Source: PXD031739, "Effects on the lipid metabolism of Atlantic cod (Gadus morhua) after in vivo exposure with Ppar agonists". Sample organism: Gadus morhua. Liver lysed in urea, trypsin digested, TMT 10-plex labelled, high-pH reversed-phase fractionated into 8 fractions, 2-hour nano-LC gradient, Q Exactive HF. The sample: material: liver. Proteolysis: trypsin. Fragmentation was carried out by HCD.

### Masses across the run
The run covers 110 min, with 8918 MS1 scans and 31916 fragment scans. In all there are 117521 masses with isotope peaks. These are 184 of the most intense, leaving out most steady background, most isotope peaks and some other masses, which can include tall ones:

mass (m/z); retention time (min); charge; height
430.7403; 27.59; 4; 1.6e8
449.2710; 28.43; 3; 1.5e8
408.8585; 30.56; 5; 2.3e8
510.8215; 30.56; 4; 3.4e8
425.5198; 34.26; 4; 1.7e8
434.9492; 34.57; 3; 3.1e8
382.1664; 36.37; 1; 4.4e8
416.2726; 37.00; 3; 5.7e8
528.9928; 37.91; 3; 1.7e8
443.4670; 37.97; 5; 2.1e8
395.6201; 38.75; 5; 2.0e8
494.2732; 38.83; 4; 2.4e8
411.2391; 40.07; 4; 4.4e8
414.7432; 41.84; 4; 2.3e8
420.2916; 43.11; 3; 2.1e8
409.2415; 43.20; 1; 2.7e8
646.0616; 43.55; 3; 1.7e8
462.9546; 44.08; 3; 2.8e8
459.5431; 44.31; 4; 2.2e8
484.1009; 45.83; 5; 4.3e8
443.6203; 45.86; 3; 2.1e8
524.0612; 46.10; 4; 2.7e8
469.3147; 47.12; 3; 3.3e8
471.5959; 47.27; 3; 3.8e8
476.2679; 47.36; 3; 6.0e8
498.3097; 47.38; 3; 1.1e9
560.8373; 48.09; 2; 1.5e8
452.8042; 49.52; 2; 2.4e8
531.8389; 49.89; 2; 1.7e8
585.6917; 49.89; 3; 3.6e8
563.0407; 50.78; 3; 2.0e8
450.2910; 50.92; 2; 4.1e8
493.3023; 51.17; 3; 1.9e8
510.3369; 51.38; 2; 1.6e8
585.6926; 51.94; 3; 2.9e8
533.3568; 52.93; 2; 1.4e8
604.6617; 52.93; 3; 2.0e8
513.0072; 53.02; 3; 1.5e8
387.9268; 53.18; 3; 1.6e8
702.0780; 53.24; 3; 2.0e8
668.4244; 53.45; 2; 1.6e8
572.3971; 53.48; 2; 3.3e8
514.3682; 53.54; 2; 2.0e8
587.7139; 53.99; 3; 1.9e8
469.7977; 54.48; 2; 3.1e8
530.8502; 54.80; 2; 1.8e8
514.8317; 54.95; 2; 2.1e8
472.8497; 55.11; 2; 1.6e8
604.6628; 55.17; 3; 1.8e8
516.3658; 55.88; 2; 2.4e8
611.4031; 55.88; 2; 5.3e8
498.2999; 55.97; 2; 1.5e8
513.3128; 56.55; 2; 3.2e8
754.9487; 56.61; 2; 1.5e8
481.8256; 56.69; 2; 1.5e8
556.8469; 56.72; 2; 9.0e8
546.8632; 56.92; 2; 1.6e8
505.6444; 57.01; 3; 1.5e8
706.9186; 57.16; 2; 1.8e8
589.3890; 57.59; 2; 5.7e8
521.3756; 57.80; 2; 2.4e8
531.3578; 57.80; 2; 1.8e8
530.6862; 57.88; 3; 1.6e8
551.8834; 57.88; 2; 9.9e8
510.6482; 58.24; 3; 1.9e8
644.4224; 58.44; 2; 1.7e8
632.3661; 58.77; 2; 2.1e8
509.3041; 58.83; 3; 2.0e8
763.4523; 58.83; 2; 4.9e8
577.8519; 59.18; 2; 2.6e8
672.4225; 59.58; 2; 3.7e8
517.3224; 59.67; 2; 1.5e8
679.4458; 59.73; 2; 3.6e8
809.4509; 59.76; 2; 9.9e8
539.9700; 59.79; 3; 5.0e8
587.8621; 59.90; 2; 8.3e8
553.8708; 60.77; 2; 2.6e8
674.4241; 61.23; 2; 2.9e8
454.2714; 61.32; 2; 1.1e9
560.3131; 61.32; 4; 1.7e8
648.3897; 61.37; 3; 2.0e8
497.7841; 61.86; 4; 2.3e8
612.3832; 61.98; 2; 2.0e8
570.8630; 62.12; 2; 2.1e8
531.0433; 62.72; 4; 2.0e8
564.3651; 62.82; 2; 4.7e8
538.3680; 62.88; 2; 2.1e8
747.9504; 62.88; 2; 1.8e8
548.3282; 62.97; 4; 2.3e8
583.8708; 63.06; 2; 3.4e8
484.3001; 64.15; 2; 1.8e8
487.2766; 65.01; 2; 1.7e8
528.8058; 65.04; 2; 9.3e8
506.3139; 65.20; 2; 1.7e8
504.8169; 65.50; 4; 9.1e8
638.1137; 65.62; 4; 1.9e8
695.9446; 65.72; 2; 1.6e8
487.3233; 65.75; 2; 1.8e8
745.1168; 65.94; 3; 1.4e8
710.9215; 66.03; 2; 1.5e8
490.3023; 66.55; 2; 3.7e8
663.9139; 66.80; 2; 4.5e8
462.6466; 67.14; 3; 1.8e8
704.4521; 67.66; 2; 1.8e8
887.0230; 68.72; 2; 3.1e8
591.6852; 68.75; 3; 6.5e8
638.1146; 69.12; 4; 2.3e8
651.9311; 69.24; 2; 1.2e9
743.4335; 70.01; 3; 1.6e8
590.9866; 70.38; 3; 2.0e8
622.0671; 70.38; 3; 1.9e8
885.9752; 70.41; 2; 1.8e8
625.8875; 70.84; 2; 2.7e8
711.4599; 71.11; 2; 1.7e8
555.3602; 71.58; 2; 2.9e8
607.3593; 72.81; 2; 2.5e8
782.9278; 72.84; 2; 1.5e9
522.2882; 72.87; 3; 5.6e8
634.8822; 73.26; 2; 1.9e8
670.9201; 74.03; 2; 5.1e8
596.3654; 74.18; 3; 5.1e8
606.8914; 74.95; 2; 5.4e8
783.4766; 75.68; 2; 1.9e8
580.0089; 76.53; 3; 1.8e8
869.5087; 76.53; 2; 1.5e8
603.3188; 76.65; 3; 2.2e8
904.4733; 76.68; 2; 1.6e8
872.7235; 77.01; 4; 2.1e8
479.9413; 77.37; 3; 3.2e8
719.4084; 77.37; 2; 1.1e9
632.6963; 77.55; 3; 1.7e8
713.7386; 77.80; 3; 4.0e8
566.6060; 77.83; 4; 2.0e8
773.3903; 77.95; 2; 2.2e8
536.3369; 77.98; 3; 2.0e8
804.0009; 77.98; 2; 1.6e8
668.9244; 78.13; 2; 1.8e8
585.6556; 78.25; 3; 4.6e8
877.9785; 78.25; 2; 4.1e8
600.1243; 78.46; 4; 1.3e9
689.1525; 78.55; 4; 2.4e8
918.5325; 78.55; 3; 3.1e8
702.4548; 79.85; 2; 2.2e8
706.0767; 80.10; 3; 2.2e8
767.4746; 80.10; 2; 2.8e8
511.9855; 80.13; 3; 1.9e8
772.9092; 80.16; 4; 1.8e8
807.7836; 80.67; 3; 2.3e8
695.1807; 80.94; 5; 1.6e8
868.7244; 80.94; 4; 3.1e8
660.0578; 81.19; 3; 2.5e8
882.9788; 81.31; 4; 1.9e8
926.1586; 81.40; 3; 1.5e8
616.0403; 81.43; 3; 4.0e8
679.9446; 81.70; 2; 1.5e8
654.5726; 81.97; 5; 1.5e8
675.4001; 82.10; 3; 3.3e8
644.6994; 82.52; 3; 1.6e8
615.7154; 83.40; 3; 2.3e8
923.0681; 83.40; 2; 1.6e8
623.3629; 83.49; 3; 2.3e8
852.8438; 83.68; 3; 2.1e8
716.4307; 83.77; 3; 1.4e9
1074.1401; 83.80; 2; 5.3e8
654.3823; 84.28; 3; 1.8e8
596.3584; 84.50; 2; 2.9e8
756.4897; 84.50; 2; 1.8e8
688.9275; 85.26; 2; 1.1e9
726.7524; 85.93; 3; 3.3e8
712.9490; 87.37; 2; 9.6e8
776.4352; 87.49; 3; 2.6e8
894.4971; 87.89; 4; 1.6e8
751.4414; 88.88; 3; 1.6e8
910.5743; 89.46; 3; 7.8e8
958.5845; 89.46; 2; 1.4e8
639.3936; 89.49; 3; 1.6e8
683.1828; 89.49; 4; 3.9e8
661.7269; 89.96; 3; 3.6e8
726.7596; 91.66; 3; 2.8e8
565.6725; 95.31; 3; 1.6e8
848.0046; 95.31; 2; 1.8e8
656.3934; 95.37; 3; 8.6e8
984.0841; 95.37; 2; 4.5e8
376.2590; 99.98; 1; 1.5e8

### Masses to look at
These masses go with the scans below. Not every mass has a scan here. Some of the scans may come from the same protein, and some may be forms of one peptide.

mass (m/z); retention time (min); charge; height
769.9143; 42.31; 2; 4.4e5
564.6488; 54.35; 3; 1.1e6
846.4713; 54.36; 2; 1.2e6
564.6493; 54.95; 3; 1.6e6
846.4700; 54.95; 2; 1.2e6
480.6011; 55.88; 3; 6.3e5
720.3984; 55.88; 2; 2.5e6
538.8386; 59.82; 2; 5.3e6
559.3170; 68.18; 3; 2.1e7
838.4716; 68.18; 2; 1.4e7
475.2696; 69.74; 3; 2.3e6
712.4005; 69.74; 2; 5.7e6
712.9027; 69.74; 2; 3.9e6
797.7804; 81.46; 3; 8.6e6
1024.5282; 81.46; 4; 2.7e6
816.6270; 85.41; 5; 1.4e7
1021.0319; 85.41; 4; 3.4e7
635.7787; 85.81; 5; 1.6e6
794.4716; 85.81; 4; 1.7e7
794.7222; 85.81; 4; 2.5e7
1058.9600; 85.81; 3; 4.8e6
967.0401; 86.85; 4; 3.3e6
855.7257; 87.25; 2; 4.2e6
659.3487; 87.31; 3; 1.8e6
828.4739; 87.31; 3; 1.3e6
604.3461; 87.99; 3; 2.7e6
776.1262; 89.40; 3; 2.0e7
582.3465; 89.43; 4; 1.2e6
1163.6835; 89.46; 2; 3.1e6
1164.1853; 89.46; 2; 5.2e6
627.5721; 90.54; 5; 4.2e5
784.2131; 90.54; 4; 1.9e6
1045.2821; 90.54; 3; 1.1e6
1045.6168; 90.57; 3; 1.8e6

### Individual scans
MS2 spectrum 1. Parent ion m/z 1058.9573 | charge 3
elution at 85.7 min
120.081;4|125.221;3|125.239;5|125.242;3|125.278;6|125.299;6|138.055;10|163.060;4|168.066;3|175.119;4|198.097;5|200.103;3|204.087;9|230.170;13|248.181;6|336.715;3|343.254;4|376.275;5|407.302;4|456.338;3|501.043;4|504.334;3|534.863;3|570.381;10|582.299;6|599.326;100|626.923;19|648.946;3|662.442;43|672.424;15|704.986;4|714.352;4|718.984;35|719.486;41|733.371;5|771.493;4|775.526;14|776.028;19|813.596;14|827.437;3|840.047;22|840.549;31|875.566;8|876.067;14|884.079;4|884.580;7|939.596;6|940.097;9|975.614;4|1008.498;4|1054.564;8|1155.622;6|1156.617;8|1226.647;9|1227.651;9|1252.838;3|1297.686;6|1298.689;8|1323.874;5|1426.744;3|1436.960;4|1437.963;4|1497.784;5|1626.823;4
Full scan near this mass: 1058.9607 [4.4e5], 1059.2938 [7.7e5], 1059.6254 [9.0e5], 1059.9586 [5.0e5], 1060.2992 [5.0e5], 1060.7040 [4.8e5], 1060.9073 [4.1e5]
Plausible peptides:
1) [TMT6plex]-LLK[TMT6plex]PGTALALLEAQAATGGILDPVNNR 99%
Source protein: Epiplakin (A0A8C5CCK4)
Ion assignments: y1 175.119; internal-AQ 200.103; cleaved tag 230.170; b1 343.254; b3^2 407.302; b2 456.338; b6^2 534.863; b7^2 570.381; y5-NH3 582.299; y5 599.326; b8^2 626.923; b9^2 662.442; y6 714.352; b10^2 718.984; b10^2 M+1 719.486; b11^2 775.526; b11^2 M+1 776.028; b3 813.596; y7 827.437; b12^2 840.047; b12^2 M+1 840.549; b13^2 875.566; b13^2 M+1 876.067; b14^2 939.596; b14^2 M+1 940.097; y10 1054.564; y11 1155.622; y11 M+1 1156.617; y12 1226.647; y12 M+1 1227.651; b8 1252.838; y13 1297.686; y13 M+1 1298.689; b9 1323.874; b10 1436.960; b10 M+1 1437.963

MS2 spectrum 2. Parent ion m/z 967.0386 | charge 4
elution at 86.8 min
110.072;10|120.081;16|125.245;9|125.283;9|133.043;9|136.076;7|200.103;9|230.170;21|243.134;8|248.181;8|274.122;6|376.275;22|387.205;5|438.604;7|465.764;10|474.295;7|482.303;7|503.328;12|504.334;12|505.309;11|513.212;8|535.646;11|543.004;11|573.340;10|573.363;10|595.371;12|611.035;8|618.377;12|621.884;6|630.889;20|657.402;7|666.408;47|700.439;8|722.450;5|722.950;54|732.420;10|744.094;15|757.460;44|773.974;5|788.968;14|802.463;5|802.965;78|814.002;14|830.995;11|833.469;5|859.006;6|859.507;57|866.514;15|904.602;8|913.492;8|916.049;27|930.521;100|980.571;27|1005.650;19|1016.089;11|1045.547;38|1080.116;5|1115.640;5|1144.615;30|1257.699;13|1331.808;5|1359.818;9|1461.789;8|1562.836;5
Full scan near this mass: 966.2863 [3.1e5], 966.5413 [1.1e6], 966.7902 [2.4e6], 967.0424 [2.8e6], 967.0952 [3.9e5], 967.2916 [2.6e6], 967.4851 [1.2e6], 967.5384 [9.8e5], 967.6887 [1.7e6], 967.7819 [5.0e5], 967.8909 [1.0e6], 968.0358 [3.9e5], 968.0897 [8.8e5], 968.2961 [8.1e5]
Plausible peptides:
1) [TMT6plex]-K[TMT6plex]GFITPGTALC[Carbamidomethyl]LLEAQAATGFIVDPTNNQK[TMT6plex] selected as M+2 99%
Source protein: Epiplakin (A0A8C5CCK4)
Ion assignments: imm(F) 120.081; imm(C(cam)) 133.043; internal-AQ 200.103; cleaved tag 230.170; internal-LE 243.134; internal-LC[Carbamidomethyl] 274.122; y1 376.275; internal-LC[Carbamidomethyl]L 387.205; y6^2 465.764; b5^2 503.328; y2 504.334; y3 618.377; b8-H2O^2 621.884; b8^2 630.889; b9-H2O^2 657.402; b9^2 666.408; b10^2 722.950; y4 732.420; b11^2 802.965; y5 833.469; b12^2 859.507; b4 904.602; y6-NH3 913.492; b13^2 916.049; y6 930.521; b14^2 980.571; b5 1005.650; b15^2 1016.089; y7 1045.547; b16^2 1080.116; b17^2 1115.640; y8 1144.615; y9 1257.699; b9 1331.808; y11 1461.789; y12 1562.836

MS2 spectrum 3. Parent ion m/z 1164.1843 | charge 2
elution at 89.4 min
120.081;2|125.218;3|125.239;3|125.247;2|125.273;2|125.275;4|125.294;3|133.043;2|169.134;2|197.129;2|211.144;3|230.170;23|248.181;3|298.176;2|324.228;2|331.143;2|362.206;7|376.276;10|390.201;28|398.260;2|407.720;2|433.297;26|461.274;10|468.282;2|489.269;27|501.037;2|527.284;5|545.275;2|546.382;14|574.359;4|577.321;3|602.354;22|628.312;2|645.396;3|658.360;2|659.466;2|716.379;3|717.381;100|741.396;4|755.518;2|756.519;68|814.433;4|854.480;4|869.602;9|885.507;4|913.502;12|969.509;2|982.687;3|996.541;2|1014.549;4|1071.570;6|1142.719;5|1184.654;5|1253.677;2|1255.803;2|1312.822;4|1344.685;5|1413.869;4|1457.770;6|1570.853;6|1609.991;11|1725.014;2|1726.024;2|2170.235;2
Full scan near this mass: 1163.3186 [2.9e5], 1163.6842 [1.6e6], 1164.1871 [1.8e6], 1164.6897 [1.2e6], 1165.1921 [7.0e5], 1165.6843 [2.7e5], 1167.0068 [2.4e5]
Plausible peptides:
1) [TMT6plex]-C[Carbamidomethyl]VIDPVTGLC[Carbamidomethyl]LLPLIGK[TMT6plex] selected as M+1 99%
Source protein: Epiplakin (A0A8C5CCK4)
Ion assignments: imm(C(cam)) 133.043; internal-PV-CO 169.134; internal-PV 197.129; internal-LP 211.144; cleaved tag 230.170; internal-PVT 298.176; internal-LLP 324.228; internal-GLC[Carbamidomethyl] 331.143; a1 362.206; y1 376.276; b1 390.201; y2 433.297; a2 461.274; internal-PVTGL 468.282; b2 489.269; y3 546.382; a3 574.359; b3 602.354; internal-PVTGLC[Carbamidomethyl] 628.312; y4 659.466; b4 717.381; y5 756.519; b5 814.433; y6 869.602; a6 885.507; b6 913.502; y7 982.687; b7-H2O 996.541; b7 1014.549; b8 1071.570; y8 1142.719; b9 1184.654; y9 1255.803; y10 1312.822; b10 1344.685; y11 1413.869; b11 1457.770; b12 1570.853; y13 1609.991; y14 1725.014; y14 M+1 1726.024

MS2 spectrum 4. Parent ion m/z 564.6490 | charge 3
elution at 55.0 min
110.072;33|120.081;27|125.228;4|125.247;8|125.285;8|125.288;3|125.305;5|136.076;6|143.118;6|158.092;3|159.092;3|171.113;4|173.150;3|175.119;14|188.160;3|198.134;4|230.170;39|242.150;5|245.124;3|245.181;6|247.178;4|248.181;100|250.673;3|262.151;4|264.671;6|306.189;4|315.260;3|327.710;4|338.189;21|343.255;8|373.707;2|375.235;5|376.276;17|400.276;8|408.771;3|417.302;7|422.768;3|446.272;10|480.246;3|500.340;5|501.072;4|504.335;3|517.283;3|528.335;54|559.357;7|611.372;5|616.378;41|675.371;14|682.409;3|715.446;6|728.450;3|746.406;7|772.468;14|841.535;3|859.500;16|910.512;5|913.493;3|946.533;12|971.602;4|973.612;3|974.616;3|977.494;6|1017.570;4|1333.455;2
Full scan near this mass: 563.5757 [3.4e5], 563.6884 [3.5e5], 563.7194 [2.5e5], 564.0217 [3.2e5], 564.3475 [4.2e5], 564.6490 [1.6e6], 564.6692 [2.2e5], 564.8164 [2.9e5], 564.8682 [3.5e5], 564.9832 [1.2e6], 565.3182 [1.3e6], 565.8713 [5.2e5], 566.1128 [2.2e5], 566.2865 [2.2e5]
Plausible peptides:
1) [TMT6plex]-LGQM[Oxidation]ASSGVGLALSR 99%
Source protein: Perilipin (plin3, A0A8C5F960)
Ion assignments: y1-NH3 158.092; y1 175.119; cleaved tag 230.170; internal-GLA 242.150; y2-NH3 245.124; y2 262.151; a1 315.260; b1 343.255; y3 375.235; b2 400.276; y4 446.272; a3 500.340; b3 528.335; y5 559.357; b4-CH4SO 611.372; y6 616.378; b4 675.371; b5-CH4SO 682.409; y7 715.446; b5 746.406; y8 772.468; y9 859.500; b8-CH4SO 913.493; y10 946.533; b8 977.494; y11 1017.570

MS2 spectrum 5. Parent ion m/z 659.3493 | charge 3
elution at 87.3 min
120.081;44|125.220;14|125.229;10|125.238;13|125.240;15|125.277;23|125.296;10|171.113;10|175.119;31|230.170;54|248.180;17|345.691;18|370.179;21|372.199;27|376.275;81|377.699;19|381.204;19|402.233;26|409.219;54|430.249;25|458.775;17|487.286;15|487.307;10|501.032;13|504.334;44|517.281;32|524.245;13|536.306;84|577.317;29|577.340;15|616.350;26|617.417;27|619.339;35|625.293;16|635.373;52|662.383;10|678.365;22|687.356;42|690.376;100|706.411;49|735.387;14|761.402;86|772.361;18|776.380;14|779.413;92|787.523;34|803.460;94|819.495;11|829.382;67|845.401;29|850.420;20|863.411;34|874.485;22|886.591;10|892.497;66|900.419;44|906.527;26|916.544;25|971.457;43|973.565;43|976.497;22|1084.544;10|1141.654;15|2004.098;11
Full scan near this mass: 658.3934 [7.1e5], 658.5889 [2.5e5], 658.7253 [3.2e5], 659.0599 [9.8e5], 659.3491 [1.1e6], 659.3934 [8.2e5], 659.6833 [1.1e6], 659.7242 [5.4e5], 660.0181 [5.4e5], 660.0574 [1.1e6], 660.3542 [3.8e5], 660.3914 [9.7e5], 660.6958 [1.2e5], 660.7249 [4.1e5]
Plausible peptides:
1) [TMT6plex]-EAFTTLLAAGFTDSFR 75%
2) another sequence or form 25%
Ion assignments: imm(F) 120.081; y1 175.119; cleaved tag 230.170; y3 409.219; b2 430.249; y4 524.245; b3 577.317; y5 625.293; b4 678.365; b5-H2O 761.402; y6 772.361; b5 779.413; y7 829.382; b6-H2O 874.485; b6 892.497; y8 900.419; y9 971.457; y10 1084.544

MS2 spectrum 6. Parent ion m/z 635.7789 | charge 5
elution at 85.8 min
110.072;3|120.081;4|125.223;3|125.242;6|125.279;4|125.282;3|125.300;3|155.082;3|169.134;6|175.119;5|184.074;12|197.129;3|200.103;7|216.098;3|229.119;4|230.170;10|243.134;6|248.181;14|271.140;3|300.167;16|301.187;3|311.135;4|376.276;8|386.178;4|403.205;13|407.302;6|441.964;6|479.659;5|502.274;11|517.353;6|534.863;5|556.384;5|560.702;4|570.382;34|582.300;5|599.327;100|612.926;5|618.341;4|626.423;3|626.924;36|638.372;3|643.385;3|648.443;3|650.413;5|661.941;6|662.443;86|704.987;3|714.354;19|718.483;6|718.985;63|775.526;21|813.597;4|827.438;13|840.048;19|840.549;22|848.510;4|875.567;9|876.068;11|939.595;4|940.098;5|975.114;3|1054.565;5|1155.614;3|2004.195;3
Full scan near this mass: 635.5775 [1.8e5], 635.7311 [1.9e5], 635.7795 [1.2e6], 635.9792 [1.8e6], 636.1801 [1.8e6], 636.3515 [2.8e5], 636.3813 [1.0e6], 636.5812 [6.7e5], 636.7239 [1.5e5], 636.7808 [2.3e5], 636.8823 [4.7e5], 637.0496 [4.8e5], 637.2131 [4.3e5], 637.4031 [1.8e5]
The same neutral mass as scan 1, in a different charge state and at about the same time. Shared peaks include scan 1's b13^2, b14^2, y1, y5, y6, y7, y10 and y11.
Plausible peptides:
1) [TMT6plex]-LLK[TMT6plex]PGTALALLEAQAATGGILDPVNNR 99%
Source protein: Epiplakin (A0A8C5CCK4)
Ion assignments: internal-PG 155.082; internal-PV-CO 169.134; y1 175.119; internal-PV 197.129; internal-AQ 200.103; internal-TGG 216.098; internal-LD 229.119; cleaved tag 230.170; internal-LE 243.134; internal-AQA 271.140; y5^2 300.167; y3-NH3 386.178; y3 403.205; b3^2 407.302; y4 502.274; b6^2 534.863; b7^2 570.382; y5-NH3 582.300; y5 599.327; b8^2 626.924; b9^2 662.443; y6 714.354; b10^2 718.985; b11^2 775.526; b3 813.597; y7 827.438; b12^2 840.048; b12^2 M+1 840.549; b13^2 875.567; b13^2 M+1 876.068; b14^2 939.595; b14^2 M+1 940.098; b15^2 975.114; y10 1054.565; y11 1155.614

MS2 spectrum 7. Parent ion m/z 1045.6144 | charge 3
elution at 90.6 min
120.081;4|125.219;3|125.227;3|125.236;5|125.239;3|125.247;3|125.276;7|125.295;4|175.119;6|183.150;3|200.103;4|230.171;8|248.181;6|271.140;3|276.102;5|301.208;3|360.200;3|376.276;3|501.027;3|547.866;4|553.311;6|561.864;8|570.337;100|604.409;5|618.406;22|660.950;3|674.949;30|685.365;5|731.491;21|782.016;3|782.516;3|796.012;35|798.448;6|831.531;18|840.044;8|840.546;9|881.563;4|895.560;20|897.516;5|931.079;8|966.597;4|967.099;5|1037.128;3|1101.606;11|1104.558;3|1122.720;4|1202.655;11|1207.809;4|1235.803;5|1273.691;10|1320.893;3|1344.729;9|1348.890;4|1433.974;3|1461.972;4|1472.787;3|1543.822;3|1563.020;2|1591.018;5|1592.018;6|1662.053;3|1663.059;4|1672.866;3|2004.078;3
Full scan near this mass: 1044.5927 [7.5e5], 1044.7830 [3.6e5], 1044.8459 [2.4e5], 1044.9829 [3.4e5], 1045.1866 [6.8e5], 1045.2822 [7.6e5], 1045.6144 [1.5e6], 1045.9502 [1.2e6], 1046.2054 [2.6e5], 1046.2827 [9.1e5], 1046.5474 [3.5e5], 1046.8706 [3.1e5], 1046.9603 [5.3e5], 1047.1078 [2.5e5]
Plausible peptides:
1) [TMT6plex]-ALLRPGTALILLEAQAATGFVIDPIANR selected as M+1 99%
Source protein: Epiplakin (A0A8C5CCK4)
Ion assignments: imm(F) 120.081; y1 175.119; internal-AQ 200.103; cleaved tag 230.171; internal-AQA 271.140; b1 301.208; y3 360.200; y5-NH3 553.311; b9^2 561.864; y5 570.337; b10^2 618.406; b11^2 674.949; y6 685.365; b12^2 731.491; b13^2 796.012; y7 798.448; b14^2 831.531; b15^2 895.560; y8 897.516; b16^2 931.079; b17^2 966.597; b17^2 M+1 967.099; b19-NH3^2 1037.128; y10 1101.606; b9 1122.720; y11 1202.655; a10 1207.809; b10 1235.803; y12 1273.691; a11 1320.893; y13 1344.729; b11 1348.890; a12 1433.974; b12 1461.972; y14 1472.787; y15 1543.822; a13 1563.020; b13 1591.018; b13 M+1 1592.018; b14 1662.053; b14 M+1 1663.059; y16 1672.866

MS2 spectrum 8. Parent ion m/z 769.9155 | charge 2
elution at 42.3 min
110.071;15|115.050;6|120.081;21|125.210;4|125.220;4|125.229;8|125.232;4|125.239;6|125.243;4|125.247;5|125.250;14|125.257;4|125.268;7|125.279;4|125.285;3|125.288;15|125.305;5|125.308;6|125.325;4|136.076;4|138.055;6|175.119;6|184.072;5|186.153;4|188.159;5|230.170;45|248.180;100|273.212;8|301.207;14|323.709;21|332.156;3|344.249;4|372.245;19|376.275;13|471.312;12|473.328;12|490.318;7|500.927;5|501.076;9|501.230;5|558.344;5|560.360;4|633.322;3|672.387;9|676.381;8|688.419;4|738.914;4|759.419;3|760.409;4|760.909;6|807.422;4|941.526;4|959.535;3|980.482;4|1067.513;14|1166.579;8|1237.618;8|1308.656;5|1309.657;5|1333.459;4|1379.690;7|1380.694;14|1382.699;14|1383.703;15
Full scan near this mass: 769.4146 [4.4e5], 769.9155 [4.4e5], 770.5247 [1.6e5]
Plausible peptides:
1) [TMT6plex]-AAVSGGVSTVMSSR selected as M+1 99%
Source protein: Perilipin (plin3, A0A8C5F960)
Ion assignments: y1 175.119; cleaved tag 230.170; a1 273.212; b1 301.207; y3-NH3 332.156; a2 344.249; b2 372.245; b3 471.312; b4 558.344; b6 672.387; prec-H2O^2 760.409; prec-H2O^2 M+1 760.909; b9-H2O 941.526; b9 959.535; y10 980.482; y11 1067.513; y12 1166.579; y13 1237.618

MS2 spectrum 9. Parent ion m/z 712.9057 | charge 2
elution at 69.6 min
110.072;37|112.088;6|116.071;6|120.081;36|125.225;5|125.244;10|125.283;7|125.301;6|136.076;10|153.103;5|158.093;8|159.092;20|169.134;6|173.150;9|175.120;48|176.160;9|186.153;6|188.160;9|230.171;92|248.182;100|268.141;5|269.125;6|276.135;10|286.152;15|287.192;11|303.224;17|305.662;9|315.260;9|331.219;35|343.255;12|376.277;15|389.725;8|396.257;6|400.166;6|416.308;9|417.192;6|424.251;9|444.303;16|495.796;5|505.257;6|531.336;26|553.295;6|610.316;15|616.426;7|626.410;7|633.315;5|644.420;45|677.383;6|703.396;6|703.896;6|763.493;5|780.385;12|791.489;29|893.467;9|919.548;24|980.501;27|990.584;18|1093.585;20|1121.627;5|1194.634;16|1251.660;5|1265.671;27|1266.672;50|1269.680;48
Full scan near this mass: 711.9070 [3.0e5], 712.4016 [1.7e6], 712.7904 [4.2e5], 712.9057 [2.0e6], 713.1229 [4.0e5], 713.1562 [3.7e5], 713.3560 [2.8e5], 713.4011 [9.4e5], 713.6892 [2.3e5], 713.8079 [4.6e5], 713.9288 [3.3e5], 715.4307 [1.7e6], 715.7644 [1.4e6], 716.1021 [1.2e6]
Plausible peptides:
1) [TMT6plex]-TISLFQAMQR selected as M+1 90%
Source protein: Epiplakin (A0A8C5CCK4)
Ion assignments: imm(R-NH3) 112.088; imm(F) 120.081; y1-NH3 158.093; y1 175.120; cleaved tag 230.171; internal-FQ 276.135; y2-NH3 286.152; a1 303.224; b1 331.219; a2 416.308; y3-NH3 417.192; b2 444.303; y4 505.257; b3 531.336; a4 616.426; b4-H2O 626.410; y5 633.315; b4 644.420; prec-H2O^2 703.396; prec-H2O^2 M+1 703.896; a5 763.493; y6 780.385; b5 791.489; y7 893.467; b6 919.548; y8 980.501; b7 990.584; y9 1093.585; b8 1121.627

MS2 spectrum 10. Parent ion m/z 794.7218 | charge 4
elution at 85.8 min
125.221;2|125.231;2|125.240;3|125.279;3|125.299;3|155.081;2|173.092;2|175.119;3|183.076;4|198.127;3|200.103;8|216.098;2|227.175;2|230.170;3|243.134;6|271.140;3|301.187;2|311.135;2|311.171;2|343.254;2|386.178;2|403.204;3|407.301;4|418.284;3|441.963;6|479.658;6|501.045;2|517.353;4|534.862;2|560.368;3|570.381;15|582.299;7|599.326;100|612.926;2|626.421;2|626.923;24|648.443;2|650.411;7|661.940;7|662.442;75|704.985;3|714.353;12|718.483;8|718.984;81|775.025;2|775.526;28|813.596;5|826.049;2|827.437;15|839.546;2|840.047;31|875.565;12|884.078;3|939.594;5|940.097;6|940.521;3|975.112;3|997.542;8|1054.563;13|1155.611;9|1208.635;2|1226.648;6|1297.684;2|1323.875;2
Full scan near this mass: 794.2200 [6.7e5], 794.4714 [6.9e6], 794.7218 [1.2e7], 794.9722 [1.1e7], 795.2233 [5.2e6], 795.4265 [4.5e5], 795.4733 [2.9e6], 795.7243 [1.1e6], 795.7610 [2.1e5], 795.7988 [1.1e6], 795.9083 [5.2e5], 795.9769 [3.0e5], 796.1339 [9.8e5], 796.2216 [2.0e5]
Plausible peptides:
1) [TMT6plex]-LLK[TMT6plex]PGTALALLEAQAATGGILDPVNNR selected as M+1 99%
Source protein: Epiplakin (A0A8C5CCK4)
Ion assignments: internal-PG 155.081; internal-TA 173.092; y1 175.119; internal-AQ 200.103; internal-TGG 216.098; internal-LL 227.175; cleaved tag 230.170; internal-LE 243.134; internal-AQA 271.140; internal-PVN 311.171; b1 343.254; y3-NH3 386.178; y3 403.204; b3^2 407.301; b6^2 534.862; b7^2 570.381; y5-NH3 582.299; y5 599.326; b8^2 626.923; b9^2 662.442; y6 714.353; b10^2 718.984; b11^2 775.526; b3 813.596; y7 827.437; b12^2 840.047; b13^2 875.565; b14^2 939.594; b14^2 M+1 940.097; y8 940.521; b15^2 975.112; y9 997.542; y10 1054.563; y11 1155.611; y12-H2O 1208.635; y12 1226.648; y13 1297.684; b9 1323.875

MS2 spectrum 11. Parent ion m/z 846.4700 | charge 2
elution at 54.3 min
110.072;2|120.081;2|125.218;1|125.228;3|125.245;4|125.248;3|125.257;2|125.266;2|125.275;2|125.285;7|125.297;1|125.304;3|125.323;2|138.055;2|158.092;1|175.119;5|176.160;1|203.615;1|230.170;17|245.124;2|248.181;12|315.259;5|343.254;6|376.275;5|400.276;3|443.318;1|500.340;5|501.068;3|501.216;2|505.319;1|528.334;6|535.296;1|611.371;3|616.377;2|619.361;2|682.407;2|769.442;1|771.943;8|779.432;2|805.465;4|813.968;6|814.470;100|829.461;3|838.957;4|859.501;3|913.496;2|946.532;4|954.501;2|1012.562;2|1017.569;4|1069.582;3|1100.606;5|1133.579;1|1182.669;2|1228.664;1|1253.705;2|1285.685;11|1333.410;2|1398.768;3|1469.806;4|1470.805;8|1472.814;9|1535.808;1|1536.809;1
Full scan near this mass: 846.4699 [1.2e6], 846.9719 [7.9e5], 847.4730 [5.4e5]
Same neutral mass as scan 4, at another charge. Recurring here: scan 4's b1, b2, b3, y1, y6, y9, y10 and y11.
Plausible peptides:
1) [TMT6plex]-LGQM[Oxidation]ASSGVGLALSR 99%
Source protein: Perilipin (plin3, A0A8C5F960)
Ion assignments: y1-NH3 158.092; y1 175.119; cleaved tag 230.170; y2-NH3 245.124; a1 315.259; b1 343.254; b2 400.276; a3 500.340; b3 528.334; b4-CH4SO 611.371; y6 616.377; b5-CH4SO 682.407; b6-CH4SO 769.442; prec-CH4SO^2 814.470; y9 859.501; b8-CH4SO 913.496; y10 946.532; b9-CH4SO 1012.562; y11 1017.569; b10-CH4SO 1069.582; y12-CH4SO 1100.606; b10 1133.579; b11-CH4SO 1182.669; b11-H2O 1228.664; b12-CH4SO 1253.705; y14-CH4SO 1285.685

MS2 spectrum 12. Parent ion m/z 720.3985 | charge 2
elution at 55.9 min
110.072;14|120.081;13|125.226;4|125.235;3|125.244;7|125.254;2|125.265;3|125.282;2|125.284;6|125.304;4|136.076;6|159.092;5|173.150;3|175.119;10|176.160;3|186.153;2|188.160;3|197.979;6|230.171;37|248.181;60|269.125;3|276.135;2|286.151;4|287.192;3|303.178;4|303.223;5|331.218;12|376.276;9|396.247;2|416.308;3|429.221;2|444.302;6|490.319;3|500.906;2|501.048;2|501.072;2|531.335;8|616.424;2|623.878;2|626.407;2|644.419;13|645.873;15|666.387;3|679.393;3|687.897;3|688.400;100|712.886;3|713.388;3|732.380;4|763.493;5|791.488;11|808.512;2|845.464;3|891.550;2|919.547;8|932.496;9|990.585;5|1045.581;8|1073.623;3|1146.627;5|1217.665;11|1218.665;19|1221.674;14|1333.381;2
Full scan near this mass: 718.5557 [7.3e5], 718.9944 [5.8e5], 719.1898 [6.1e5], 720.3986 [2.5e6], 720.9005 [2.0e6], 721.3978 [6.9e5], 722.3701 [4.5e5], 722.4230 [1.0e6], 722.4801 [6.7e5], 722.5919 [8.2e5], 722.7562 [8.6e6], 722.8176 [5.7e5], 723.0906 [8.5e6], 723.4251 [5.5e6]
Plausible peptides:
1) [TMT6plex]-TISLFQAM[Oxidation]QR 99%
Source protein: Epiplakin (A0A8C5CCK4)
Ion assignments: imm(F) 120.081; y1 175.119; cleaved tag 230.171; y2-NH3 286.151; y2 303.178; a1 303.223; b1 331.218; a2 416.308; b2 444.302; b3 531.335; a4 616.424; b4-H2O 626.407; b4 644.419; prec-CH4SO^2 688.400; y6-CH4SO 732.380; a5 763.493; b5 791.488; y7-CH4SO 845.464; a6 891.550; b6 919.547; y8-CH4SO 932.496; b7 990.585; y9-CH4SO 1045.581; b8-CH4SO 1073.623

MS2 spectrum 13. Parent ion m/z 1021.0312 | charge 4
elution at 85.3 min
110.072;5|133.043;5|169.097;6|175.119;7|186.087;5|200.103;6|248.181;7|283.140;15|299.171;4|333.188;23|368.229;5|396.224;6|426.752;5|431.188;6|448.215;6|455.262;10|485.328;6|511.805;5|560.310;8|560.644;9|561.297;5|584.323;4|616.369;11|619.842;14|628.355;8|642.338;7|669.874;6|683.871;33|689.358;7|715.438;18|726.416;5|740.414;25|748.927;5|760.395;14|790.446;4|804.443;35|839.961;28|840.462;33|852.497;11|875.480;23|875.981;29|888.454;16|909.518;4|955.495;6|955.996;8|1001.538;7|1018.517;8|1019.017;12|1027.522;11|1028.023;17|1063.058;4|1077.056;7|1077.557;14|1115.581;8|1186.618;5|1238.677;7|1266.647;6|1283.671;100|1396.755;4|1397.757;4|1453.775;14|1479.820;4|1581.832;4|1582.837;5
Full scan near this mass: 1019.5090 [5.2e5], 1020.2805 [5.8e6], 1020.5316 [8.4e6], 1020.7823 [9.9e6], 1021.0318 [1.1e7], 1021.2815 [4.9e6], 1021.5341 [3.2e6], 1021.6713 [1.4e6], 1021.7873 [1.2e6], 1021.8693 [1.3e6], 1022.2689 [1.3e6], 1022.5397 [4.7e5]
Plausible peptides:
1) [TMT6plex]-ALAMVHGLTDQLQAAC[Carbamidomethyl]SGVVSSAQGLPANIQAQLDSAR selected as M+3 95%
Source protein: Perilipin (plin3, A0A8C5F960)
Ion assignments: imm(H) 110.072; imm(C(cam)) 133.043; internal-PA 169.097; y1 175.119; internal-QG 186.087; internal-QA 200.103; internal-PAN 283.140; internal-QGL 299.171; y3 333.188; internal-QGLP 396.224; b6^2 426.752; y4-NH3 431.188; y4 448.215; b7^2 455.262; b3 485.328; b8^2 511.805; y5 561.297; b4 616.369; b10^2 619.842; y12^2 642.338; b11^2 683.871; y6 689.358; b5 715.438; b12^2 740.414; y7 760.395; b13^2 804.443; b14^2 839.961; b14^2 M+1 840.462; b6 852.497; b15^2 875.480; b15^2 M+1 875.981; y8 888.454; b7 909.518; b16^2 955.495; b16^2 M+1 955.996; y9 1001.538; b18-H2O^2 1018.517; b18-NH3^2 1019.017; b18^2 1027.522; b18^2 M+1 1028.023; b19^2 1077.056; b19^2 M+1 1077.557; y10 1115.581; y11 1186.618; b10 1238.677; y12-NH3 1266.647; y12 1283.671; y13 1396.755; y13 M+1 1397.757; y14 1453.775; b12 1479.820; y15 1581.832; y15 M+1 1582.837

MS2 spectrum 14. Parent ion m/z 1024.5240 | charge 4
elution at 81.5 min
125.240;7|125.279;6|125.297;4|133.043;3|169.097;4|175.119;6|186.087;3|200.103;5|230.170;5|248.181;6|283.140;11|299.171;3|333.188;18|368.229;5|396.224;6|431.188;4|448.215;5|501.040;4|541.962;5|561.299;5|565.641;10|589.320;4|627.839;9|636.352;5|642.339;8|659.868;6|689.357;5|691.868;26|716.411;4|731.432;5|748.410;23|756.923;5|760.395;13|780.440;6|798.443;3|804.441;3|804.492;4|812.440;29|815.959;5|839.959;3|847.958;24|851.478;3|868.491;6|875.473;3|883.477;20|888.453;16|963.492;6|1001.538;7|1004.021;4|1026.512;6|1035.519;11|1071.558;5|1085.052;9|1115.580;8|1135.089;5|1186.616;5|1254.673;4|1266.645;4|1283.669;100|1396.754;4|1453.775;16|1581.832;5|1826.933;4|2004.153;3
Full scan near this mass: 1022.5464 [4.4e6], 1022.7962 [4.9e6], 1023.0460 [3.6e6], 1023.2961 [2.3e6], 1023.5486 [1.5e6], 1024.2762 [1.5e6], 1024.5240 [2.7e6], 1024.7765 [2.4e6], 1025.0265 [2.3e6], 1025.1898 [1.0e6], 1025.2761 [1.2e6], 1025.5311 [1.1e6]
Plausible peptides:
1) [TMT6plex]-ALAM[Oxidation]VHGLTDQLQAAC[Carbamidomethyl]SGVVSSAQ[Deamidated]GLPANIQAQLDSAR 75%
2) [TMT6plex]-ALAM[Oxidation]VHGLTDQLQAAC[Carbamidomethyl]SGVVSSAQGLPANIQAQLDSAR selected as M+1 15%
Either deamidation, or the instrument picked a heavier isotope.
Source protein: Perilipin (plin3, A0A8C5F960)
Ion assignments (best match): imm(C(cam)) 133.043; internal-PA 169.097; y1 175.119; internal-AN 186.087; internal-QA 200.103; cleaved tag 230.170; internal-PAN 283.140; internal-ANI 299.171; y3 333.188; internal-LPAN 396.224; y4-NH3 431.188; y4 448.215; y5 561.299; b10^2 627.839; y12^2 642.339; y6 689.357; b11^2 691.868; b5 731.432; b12^2 748.410; y7 760.395; b6-CH4SO 804.492; b13^2 812.440; b14^2 847.958; b6 868.491; b15^2 883.477; y8 888.453; b16^2 963.492; y9 1001.538; b18-H2O^2 1026.512; b18^2 1035.519; b19^2 1085.052; y10 1115.580; y11 1186.616; b10 1254.673; y12-NH3 1266.645; y12 1283.669; y13 1396.754; y14 1453.775

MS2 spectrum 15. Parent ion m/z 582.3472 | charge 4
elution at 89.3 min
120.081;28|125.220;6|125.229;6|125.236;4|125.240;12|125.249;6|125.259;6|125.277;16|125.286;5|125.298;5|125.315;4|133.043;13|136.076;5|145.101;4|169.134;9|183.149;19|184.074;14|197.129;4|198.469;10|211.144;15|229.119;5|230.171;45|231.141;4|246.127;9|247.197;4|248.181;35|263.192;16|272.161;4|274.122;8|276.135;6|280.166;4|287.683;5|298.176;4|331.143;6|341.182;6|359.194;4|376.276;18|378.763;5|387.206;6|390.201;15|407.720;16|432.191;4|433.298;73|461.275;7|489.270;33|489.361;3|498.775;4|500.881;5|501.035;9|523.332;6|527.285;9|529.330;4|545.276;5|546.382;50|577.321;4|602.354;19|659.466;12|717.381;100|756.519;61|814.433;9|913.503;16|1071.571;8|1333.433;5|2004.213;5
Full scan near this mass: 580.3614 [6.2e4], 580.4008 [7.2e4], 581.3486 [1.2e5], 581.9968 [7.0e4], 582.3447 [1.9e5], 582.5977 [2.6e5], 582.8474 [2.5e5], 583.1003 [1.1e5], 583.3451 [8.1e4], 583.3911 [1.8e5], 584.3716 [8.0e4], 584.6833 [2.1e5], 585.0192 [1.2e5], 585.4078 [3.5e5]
Plausible peptides:
1) [TMT6plex]-C[Carbamidomethyl]VIDPVTGLC[Carbamidomethyl]LLPLIGK[TMT6plex] 99%
Source protein: Epiplakin (A0A8C5CCK4)
Ion assignments: imm(C(cam)) 133.043; internal-PV-CO 169.134; internal-LP-CO 183.149; internal-PV 197.129; internal-LP 211.144; internal-ID 229.119; cleaved tag 230.171; internal-LC[Carbamidomethyl]-CO 246.127; internal-TGL 272.161; internal-LC[Carbamidomethyl] 274.122; internal-PVT-H2O 280.166; internal-PVT 298.176; internal-GLC[Carbamidomethyl] 331.143; y1 376.276; y5^2 378.763; internal-LC[Carbamidomethyl]L 387.206; b1 390.201; internal-TGLC[Carbamidomethyl] 432.191; y2 433.298; a2 461.275; b2 489.270; y3 546.382; b3 602.354; y4 659.466; b4 717.381; y5 756.519; b5 814.433; b6 913.503; b8 1071.571

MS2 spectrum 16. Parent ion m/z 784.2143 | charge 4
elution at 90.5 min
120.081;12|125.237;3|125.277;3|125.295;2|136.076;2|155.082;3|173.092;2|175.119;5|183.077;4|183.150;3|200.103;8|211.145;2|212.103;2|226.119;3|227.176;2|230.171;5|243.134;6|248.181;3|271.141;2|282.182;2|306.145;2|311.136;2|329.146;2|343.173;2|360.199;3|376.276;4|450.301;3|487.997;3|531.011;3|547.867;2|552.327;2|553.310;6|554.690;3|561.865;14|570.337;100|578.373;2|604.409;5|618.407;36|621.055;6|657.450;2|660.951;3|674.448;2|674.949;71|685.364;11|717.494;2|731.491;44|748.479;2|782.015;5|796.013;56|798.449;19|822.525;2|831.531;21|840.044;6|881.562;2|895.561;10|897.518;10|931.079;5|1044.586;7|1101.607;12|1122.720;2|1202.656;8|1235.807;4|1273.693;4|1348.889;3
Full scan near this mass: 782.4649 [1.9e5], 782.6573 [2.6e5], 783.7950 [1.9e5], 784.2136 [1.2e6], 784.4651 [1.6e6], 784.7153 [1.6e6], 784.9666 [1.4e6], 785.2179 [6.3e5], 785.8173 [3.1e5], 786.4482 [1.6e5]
Plausible peptides:
1) [TMT6plex]-ALLRPGTALILLEAQAATGFVIDPIANR 99%
Source protein: Epiplakin (A0A8C5CCK4)
Ion assignments: imm(F) 120.081; internal-PG 155.082; internal-TA 173.092; y1 175.119; internal-PI-CO 183.150; internal-AQ 200.103; internal-PI 211.145; internal-LL 227.176; cleaved tag 230.171; internal-LE 243.134; internal-AQA 271.141; internal-PIA 282.182; internal-TGF 306.145; internal-EAQ-H2O 311.136; internal-EAQ 329.146; y3-NH3 343.173; y3 360.199; y5-NH3 553.310; b9^2 561.865; y5 570.337; b10^2 618.407; b11^2 674.949; y6 685.364; b12^2 731.491; b13^2 796.013; y7 798.449; b14-H2O^2 822.525; b14^2 831.531; b15^2 895.561; y8 897.518; b16^2 931.079; y9 1044.586; y10 1101.607; b9 1122.720; y11 1202.656; b10 1235.807; y12 1273.693; b11 1348.889

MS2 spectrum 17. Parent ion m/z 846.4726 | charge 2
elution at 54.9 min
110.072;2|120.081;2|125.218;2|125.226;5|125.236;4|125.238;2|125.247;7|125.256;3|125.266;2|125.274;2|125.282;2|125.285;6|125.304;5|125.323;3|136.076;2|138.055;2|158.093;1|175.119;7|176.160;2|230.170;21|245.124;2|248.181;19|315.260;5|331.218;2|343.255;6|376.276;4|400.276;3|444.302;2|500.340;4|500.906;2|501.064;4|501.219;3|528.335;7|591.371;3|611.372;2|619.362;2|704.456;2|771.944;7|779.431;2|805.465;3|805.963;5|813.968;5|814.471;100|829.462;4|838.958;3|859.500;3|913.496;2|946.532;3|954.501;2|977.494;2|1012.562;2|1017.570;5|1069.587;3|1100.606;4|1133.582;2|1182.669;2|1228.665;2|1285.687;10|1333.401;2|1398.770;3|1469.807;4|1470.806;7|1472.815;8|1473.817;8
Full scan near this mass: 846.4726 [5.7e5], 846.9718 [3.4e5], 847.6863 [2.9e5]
The same precursor as scan 11. Shared peaks include that scan's b1, b2, b3, b10, y1, y9, y10 and y11.
Plausible peptides:
1) [TMT6plex]-LGQM[Oxidation]ASSGVGLALSR 90%
Source protein: Perilipin (plin3, A0A8C5F960)
Ion assignments: y1-NH3 158.093; y1 175.119; cleaved tag 230.170; y2-NH3 245.124; a1 315.260; b1 343.255; b2 400.276; a3 500.340; b3 528.335; b4-CH4SO 611.372; prec-CH4SO^2 814.471; y9 859.500; b8-CH4SO 913.496; y10 946.532; b8 977.494; b9-CH4SO 1012.562; y11 1017.570; b10-CH4SO 1069.587; y12-CH4SO 1100.606; b10 1133.582; b11-CH4SO 1182.669; b11-H2O 1228.665; y14-CH4SO 1285.687

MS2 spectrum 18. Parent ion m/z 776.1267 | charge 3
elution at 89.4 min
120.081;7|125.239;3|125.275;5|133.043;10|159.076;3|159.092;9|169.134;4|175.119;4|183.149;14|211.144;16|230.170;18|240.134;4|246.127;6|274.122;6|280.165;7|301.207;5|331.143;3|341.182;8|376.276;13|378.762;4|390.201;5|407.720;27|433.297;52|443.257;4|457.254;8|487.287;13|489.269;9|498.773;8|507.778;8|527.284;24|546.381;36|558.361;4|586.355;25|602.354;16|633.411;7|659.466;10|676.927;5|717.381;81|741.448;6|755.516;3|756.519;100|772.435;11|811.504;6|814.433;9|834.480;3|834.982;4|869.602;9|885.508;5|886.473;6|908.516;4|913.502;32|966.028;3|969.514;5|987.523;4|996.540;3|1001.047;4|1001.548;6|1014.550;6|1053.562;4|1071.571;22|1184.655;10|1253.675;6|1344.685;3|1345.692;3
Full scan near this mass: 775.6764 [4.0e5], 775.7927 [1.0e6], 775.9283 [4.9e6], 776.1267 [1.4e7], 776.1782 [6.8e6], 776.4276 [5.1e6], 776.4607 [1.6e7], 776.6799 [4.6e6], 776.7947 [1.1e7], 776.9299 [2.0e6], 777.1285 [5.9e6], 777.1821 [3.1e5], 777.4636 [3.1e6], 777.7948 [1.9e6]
The same neutral mass as scan 15, in a different charge state and at about the same time. Recurring here: scan 15's b6, b8, y1, y2, y3, y4, y5 and y5^2.
Plausible peptides:
1) [TMT6plex]-C[Carbamidomethyl]VIDPVTGLC[Carbamidomethyl]LLPLIGK[TMT6plex] 99%
Source protein: Epiplakin (A0A8C5CCK4)
Ion assignments: imm(C(cam)) 133.043; internal-TG 159.076; internal-LP-CO 183.149; internal-LP 211.144; cleaved tag 230.170; internal-LC[Carbamidomethyl]-CO 246.127; internal-LC[Carbamidomethyl] 274.122; internal-GLC[Carbamidomethyl] 331.143; y1 376.276; y5^2 378.762; b1 390.201; y2 433.297; b2 489.269; y3 546.381; b3 602.354; y4 659.466; b4 717.381; y5 756.519; b5 814.433; y6 869.602; a6 885.508; b6 913.502; b7-H2O 996.540; b7 1014.550; b8-H2O 1053.562; b8 1071.571; b9 1184.655; b10 1344.685; b10 M+1 1345.692
Likely interfering peptide: [TMT6plex]-AWVWNTLADFADESPK[TMT6plex]PELLAIR (4+), giving y1 175.119; b2 487.287; b3 586.355; b4 772.435; y7 811.504; b5 886.473; b6 987.523

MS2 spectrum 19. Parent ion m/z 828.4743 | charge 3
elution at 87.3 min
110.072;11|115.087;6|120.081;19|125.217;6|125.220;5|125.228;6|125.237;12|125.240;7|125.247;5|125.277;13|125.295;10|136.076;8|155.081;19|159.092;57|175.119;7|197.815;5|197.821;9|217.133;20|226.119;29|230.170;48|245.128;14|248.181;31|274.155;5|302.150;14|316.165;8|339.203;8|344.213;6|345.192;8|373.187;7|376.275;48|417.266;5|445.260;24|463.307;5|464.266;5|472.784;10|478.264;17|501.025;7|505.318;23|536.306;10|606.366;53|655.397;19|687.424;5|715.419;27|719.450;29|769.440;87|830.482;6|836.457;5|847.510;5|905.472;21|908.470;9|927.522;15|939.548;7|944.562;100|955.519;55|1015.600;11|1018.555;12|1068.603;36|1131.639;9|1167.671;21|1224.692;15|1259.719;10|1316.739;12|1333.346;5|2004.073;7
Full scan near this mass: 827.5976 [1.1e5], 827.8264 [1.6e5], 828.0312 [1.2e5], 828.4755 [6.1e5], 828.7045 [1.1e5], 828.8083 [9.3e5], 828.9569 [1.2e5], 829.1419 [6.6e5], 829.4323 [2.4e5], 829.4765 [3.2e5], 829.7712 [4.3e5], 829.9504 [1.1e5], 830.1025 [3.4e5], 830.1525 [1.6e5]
Plausible peptides:
1) [TMT6plex]-NTPLNWLVGPFAPQITEK[TMT6plex] 99%
Source protein: Perilipin (plin3, A0A8C5F960)
Ion assignments: imm(F) 120.081; internal-GP 155.081; imm(W) 159.092; internal-PF-CO 217.133; internal-PQ 226.119; cleaved tag 230.170; internal-PF 245.128; internal-GPF 302.150; internal-PFA 316.165; internal-PQI 339.203; b1 344.213; internal-GPFA 373.187; y1 376.275; a2 417.266; b2 445.260; y6-NH3^2 464.266; y6^2 472.784; y2 505.318; y3 606.366; b4 655.397; y4 719.450; b5 769.440; y5-NH3 830.482; y5 847.510; a6 927.522; y6 944.562; b6 955.519; y7 1015.600; b7 1068.603; b8 1167.671; b9 1224.692; y9 1259.719; y10 1316.739

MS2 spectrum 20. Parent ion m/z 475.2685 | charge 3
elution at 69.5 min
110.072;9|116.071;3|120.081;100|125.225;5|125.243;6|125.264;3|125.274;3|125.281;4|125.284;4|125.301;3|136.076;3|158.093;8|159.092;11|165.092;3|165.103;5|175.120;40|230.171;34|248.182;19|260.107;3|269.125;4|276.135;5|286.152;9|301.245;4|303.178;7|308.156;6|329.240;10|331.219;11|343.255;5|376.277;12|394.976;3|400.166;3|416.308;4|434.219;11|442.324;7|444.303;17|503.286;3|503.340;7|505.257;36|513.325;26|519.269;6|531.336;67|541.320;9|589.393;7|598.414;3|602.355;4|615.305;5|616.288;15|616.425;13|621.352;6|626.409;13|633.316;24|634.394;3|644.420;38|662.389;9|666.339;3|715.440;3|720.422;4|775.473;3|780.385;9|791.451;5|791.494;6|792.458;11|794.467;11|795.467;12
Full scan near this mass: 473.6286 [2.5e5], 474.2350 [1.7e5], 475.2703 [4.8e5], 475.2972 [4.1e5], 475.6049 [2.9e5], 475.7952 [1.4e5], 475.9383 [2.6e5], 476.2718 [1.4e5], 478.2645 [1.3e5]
Compared with scan 12, this peptide measures about 16.00 Da lighter. Recurring here: that scan's b1, b2, b3, b4, b5, y1 and y2.
Plausible peptides:
1) [TMT6plex]-TISLFQAMQR 99%
Source protein: Epiplakin (A0A8C5CCK4)
Ion assignments: imm(F) 120.081; y1-NH3 158.093; y1 175.120; cleaved tag 230.171; internal-MQ 260.107; internal-FQ 276.135; y2-NH3 286.152; y2 303.178; b1 331.219; a2 416.308; y3 434.219; b2 444.303; a3 503.340; y4 505.257; b3-H2O 513.325; b3 531.336; y5-NH3 616.288; a4 616.425; b4-H2O 626.409; y5 633.316; b4 644.420; y6 780.385; b5 791.494

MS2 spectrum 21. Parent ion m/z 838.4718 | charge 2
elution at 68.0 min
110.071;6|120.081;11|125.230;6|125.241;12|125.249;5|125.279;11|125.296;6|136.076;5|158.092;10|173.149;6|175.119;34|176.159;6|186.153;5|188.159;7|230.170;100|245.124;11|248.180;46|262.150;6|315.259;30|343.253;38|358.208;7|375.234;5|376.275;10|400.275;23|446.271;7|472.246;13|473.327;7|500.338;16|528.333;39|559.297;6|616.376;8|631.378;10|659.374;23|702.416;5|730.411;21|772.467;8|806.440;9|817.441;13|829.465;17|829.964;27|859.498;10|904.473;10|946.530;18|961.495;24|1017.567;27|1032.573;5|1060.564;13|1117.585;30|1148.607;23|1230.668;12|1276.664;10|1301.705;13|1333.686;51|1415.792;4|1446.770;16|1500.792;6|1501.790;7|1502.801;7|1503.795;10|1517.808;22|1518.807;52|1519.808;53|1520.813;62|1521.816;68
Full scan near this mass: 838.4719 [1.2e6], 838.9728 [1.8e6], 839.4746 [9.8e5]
Against scan 4, the neutral mass is about 16.00 Da lighter. The peaks in common include that scan's y2, y3, y4, y6, y8, y9, y10 and y11. Moved by the same mass: that scan's b4 to 659.374, b5 to 730.411, b8 to 961.495.
Plausible peptides:
1) [TMT6plex]-LGQMASSGVGLALSR 99%
Source protein: Perilipin (plin3, A0A8C5F960)
Ion assignments: y1-NH3 158.092; y1 175.119; cleaved tag 230.170; y2-NH3 245.124; y2 262.150; a1 315.259; b1 343.253; y3-NH3 358.208; y3 375.234; b2 400.275; y4 446.271; a3 500.338; b3 528.333; y6 616.376; a4 631.378; b4 659.374; a5 702.416; b5 730.411; y8 772.467; b6 817.441; prec-H2O^2 829.465; prec-NH3^2 829.964; y9 859.498; b7 904.473; y10 946.530; b8 961.495; y11 1017.567; a9 1032.573; b9 1060.564; b10 1117.585; y12 1148.607; b11 1230.668; y13 1276.664; b12 1301.705; y14 1333.686

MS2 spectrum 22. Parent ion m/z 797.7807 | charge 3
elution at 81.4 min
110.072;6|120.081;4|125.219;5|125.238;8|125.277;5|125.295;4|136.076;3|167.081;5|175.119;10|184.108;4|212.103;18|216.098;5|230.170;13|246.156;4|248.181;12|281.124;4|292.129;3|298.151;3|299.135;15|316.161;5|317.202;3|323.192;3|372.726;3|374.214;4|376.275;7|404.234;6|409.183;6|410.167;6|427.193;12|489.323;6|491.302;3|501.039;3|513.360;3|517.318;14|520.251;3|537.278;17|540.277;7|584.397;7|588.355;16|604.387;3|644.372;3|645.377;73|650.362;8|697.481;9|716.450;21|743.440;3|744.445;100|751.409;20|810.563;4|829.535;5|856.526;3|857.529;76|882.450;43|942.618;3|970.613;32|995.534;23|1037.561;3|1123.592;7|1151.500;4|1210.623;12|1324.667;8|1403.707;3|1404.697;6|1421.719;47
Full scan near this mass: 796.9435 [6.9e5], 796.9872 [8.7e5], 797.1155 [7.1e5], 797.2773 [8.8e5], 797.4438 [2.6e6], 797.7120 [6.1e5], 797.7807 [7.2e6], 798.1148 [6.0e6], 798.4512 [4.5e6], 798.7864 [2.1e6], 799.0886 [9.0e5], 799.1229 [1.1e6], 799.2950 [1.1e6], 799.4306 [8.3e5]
Plausible peptides:
1) [TMT6plex]-SSIAGVLLPNSQIMTIYQAR 99%
Source protein: Epiplakin (A0A8C5CCK4)
Ion assignments: imm(Y) 136.076; y1 175.119; internal-PN-CO 184.108; internal-PN 212.103; internal-SQ 216.098; cleaved tag 230.170; y2 246.156; internal-PNS-H2O 281.124; internal-YQ 292.129; internal-PNS 299.135; b1 317.202; y3 374.214; b2 404.234; internal-PNSQ 427.193; a3 489.323; b3 517.318; y4-NH3 520.251; y4 537.278; internal-PNSQI 540.277; b4 588.355; b5 645.377; y5 650.362; a6 716.450; b6 744.445; y6 751.409; a7 829.535; b7 857.529; y7 882.450; a8 942.618; b8 970.613; y8 995.534; y9 1123.592; y10 1210.623; y11 1324.667; y12-H2O 1403.707; y12-NH3 1404.697; y12 1421.719

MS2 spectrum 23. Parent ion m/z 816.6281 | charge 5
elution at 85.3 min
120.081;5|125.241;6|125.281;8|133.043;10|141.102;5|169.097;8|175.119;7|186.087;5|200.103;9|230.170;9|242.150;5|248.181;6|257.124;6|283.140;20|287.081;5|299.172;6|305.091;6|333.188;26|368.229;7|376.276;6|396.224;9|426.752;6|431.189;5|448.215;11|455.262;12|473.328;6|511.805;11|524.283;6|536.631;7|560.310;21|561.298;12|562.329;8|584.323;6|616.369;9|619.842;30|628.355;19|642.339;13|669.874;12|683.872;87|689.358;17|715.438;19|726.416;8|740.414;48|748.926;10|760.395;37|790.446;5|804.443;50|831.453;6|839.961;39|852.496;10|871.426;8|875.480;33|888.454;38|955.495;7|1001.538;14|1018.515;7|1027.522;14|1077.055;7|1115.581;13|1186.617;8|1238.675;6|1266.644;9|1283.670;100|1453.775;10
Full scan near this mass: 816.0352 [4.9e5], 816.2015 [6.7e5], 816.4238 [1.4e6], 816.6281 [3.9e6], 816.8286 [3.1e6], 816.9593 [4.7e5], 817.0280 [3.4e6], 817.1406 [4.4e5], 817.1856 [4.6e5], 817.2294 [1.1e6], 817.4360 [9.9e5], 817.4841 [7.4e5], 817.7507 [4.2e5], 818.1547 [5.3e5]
Plausible peptides:
1) [TMT6plex]-ALAMVHGLTDQLQAAC[Carbamidomethyl]SGVVSSAQGLPANIQAQLDSAR selected as M+1 98%
Source protein: Perilipin (plin3, A0A8C5F960)
Ion assignments: imm(C(cam)) 133.043; internal-PA-CO 141.102; internal-PA 169.097; y1 175.119; internal-QG 186.087; internal-QA 200.103; cleaved tag 230.170; internal-QL 242.150; internal-AQG 257.124; internal-PAN 283.140; internal-C[Carbamidomethyl]SG-H2O 287.081; internal-QGL 299.172; internal-C[Carbamidomethyl]SG 305.091; y3 333.188; internal-QGLP 396.224; b6^2 426.752; y4-NH3 431.189; y4 448.215; b7^2 455.262; b8^2 511.805; internal-PANIQ 524.283; y5 561.298; b9^2 562.329; b4 616.369; b10^2 619.842; y12^2 642.339; b11^2 683.872; y6 689.358; b5 715.438; b12^2 740.414; y7 760.395; b13^2 804.443; b14-NH3^2 831.453; b14^2 839.961; b6 852.496; y8-NH3 871.426; b15^2 875.480; y8 888.454; b16^2 955.495; y9 1001.538; b18-H2O^2 1018.515; b18^2 1027.522; b19^2 1077.055; y10 1115.581; y11 1186.617; b10 1238.675; y12-NH3 1266.644; y12 1283.670; y14 1453.775

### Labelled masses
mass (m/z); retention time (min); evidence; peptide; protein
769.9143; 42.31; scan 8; [TMT6plex]-AAVSGGVSTVMSSR selected as M+1; plin3
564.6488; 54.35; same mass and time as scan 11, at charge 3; [TMT6plex]-LGQM[Oxidation]ASSGVGLALSR; plin3
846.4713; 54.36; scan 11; [TMT6plex]-LGQM[Oxidation]ASSGVGLALSR; plin3
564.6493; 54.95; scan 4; [TMT6plex]-LGQM[Oxidation]ASSGVGLALSR; plin3
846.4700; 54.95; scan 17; [TMT6plex]-LGQM[Oxidation]ASSGVGLALSR; plin3
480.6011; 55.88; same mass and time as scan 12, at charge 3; [TMT6plex]-TISLFQAM[Oxidation]QR; Epiplakin (A0A8C5CCK4)
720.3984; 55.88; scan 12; [TMT6plex]-TISLFQAM[Oxidation]QR; Epiplakin (A0A8C5CCK4)
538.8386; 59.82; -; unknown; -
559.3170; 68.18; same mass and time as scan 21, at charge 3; [TMT6plex]-LGQMASSGVGLALSR; plin3
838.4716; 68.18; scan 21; [TMT6plex]-LGQMASSGVGLALSR; plin3
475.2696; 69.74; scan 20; [TMT6plex]-TISLFQAMQR; Epiplakin (A0A8C5CCK4)
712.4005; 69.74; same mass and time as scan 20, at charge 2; [TMT6plex]-TISLFQAMQR; Epiplakin (A0A8C5CCK4)
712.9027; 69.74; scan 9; [TMT6plex]-TISLFQAMQR selected as M+1; Epiplakin (A0A8C5CCK4)
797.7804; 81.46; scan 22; [TMT6plex]-SSIAGVLLPNSQIMTIYQAR; Epiplakin (A0A8C5CCK4)
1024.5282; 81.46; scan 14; [TMT6plex]-ALAM[Oxidation]VHGLTDQLQAAC[Carbamidomethyl]SGVVSSAQ[Deamidated]GLPANIQAQLDSAR (uncertain); plin3
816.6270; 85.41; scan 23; [TMT6plex]-ALAMVHGLTDQLQAAC[Carbamidomethyl]SGVVSSAQGLPANIQAQLDSAR selected as M+1; plin3
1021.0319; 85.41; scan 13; [TMT6plex]-ALAMVHGLTDQLQAAC[Carbamidomethyl]SGVVSSAQGLPANIQAQLDSAR selected as M+3; plin3
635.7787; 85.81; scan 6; [TMT6plex]-LLK[TMT6plex]PGTALALLEAQAATGGILDPVNNR; Epiplakin (A0A8C5CCK4)
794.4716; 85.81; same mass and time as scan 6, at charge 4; [TMT6plex]-LLK[TMT6plex]PGTALALLEAQAATGGILDPVNNR; Epiplakin (A0A8C5CCK4)
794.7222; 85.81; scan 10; [TMT6plex]-LLK[TMT6plex]PGTALALLEAQAATGGILDPVNNR selected as M+1; Epiplakin (A0A8C5CCK4)
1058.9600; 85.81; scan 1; [TMT6plex]-LLK[TMT6plex]PGTALALLEAQAATGGILDPVNNR; Epiplakin (A0A8C5CCK4)
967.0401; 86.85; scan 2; [TMT6plex]-K[TMT6plex]GFITPGTALC[Carbamidomethyl]LLEAQAATGFIVDPTNNQK[TMT6plex] selected as M+2; Epiplakin (A0A8C5CCK4)
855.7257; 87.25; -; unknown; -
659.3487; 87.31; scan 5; [TMT6plex]-EAFTTLLAAGFTDSFR (uncertain); -
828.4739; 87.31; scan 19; [TMT6plex]-NTPLNWLVGPFAPQITEK[TMT6plex]; plin3
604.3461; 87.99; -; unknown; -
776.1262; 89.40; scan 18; [TMT6plex]-C[Carbamidomethyl]VIDPVTGLC[Carbamidomethyl]LLPLIGK[TMT6plex]; Epiplakin (A0A8C5CCK4)
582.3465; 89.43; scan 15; [TMT6plex]-C[Carbamidomethyl]VIDPVTGLC[Carbamidomethyl]LLPLIGK[TMT6plex]; Epiplakin (A0A8C5CCK4)
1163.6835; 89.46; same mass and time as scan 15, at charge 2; [TMT6plex]-C[Carbamidomethyl]VIDPVTGLC[Carbamidomethyl]LLPLIGK[TMT6plex]; Epiplakin (A0A8C5CCK4)
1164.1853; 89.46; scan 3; [TMT6plex]-C[Carbamidomethyl]VIDPVTGLC[Carbamidomethyl]LLPLIGK[TMT6plex] selected as M+1; Epiplakin (A0A8C5CCK4)
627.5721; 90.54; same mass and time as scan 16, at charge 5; [TMT6plex]-ALLRPGTALILLEAQAATGFVIDPIANR; Epiplakin (A0A8C5CCK4)
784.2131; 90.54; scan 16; [TMT6plex]-ALLRPGTALILLEAQAATGFVIDPIANR; Epiplakin (A0A8C5CCK4)
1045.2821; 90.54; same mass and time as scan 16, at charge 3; [TMT6plex]-ALLRPGTALILLEAQAATGFVIDPIANR; Epiplakin (A0A8C5CCK4)
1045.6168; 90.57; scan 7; [TMT6plex]-ALLRPGTALILLEAQAATGFVIDPIANR selected as M+1; Epiplakin (A0A8C5CCK4)

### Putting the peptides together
- Scans 1, 2, 3, 6, 7, 9, 10, 12, 15, 16, 18, 20 and 22: 6 peptides of Epiplakin (A0A8C5CCK4). These scans cover residues 45-71, 435-451, 587-606, 609-636, 675-684 and 934-963 of its 3266 residues.
- Scans 4, 8, 11, 13, 14, 17, 19, 21 and 23: 4 peptides of Perilipin (plin3, A0A8C5F960). These scans cover residues 159-187, 340-377 and 422-439 of its 452 residues.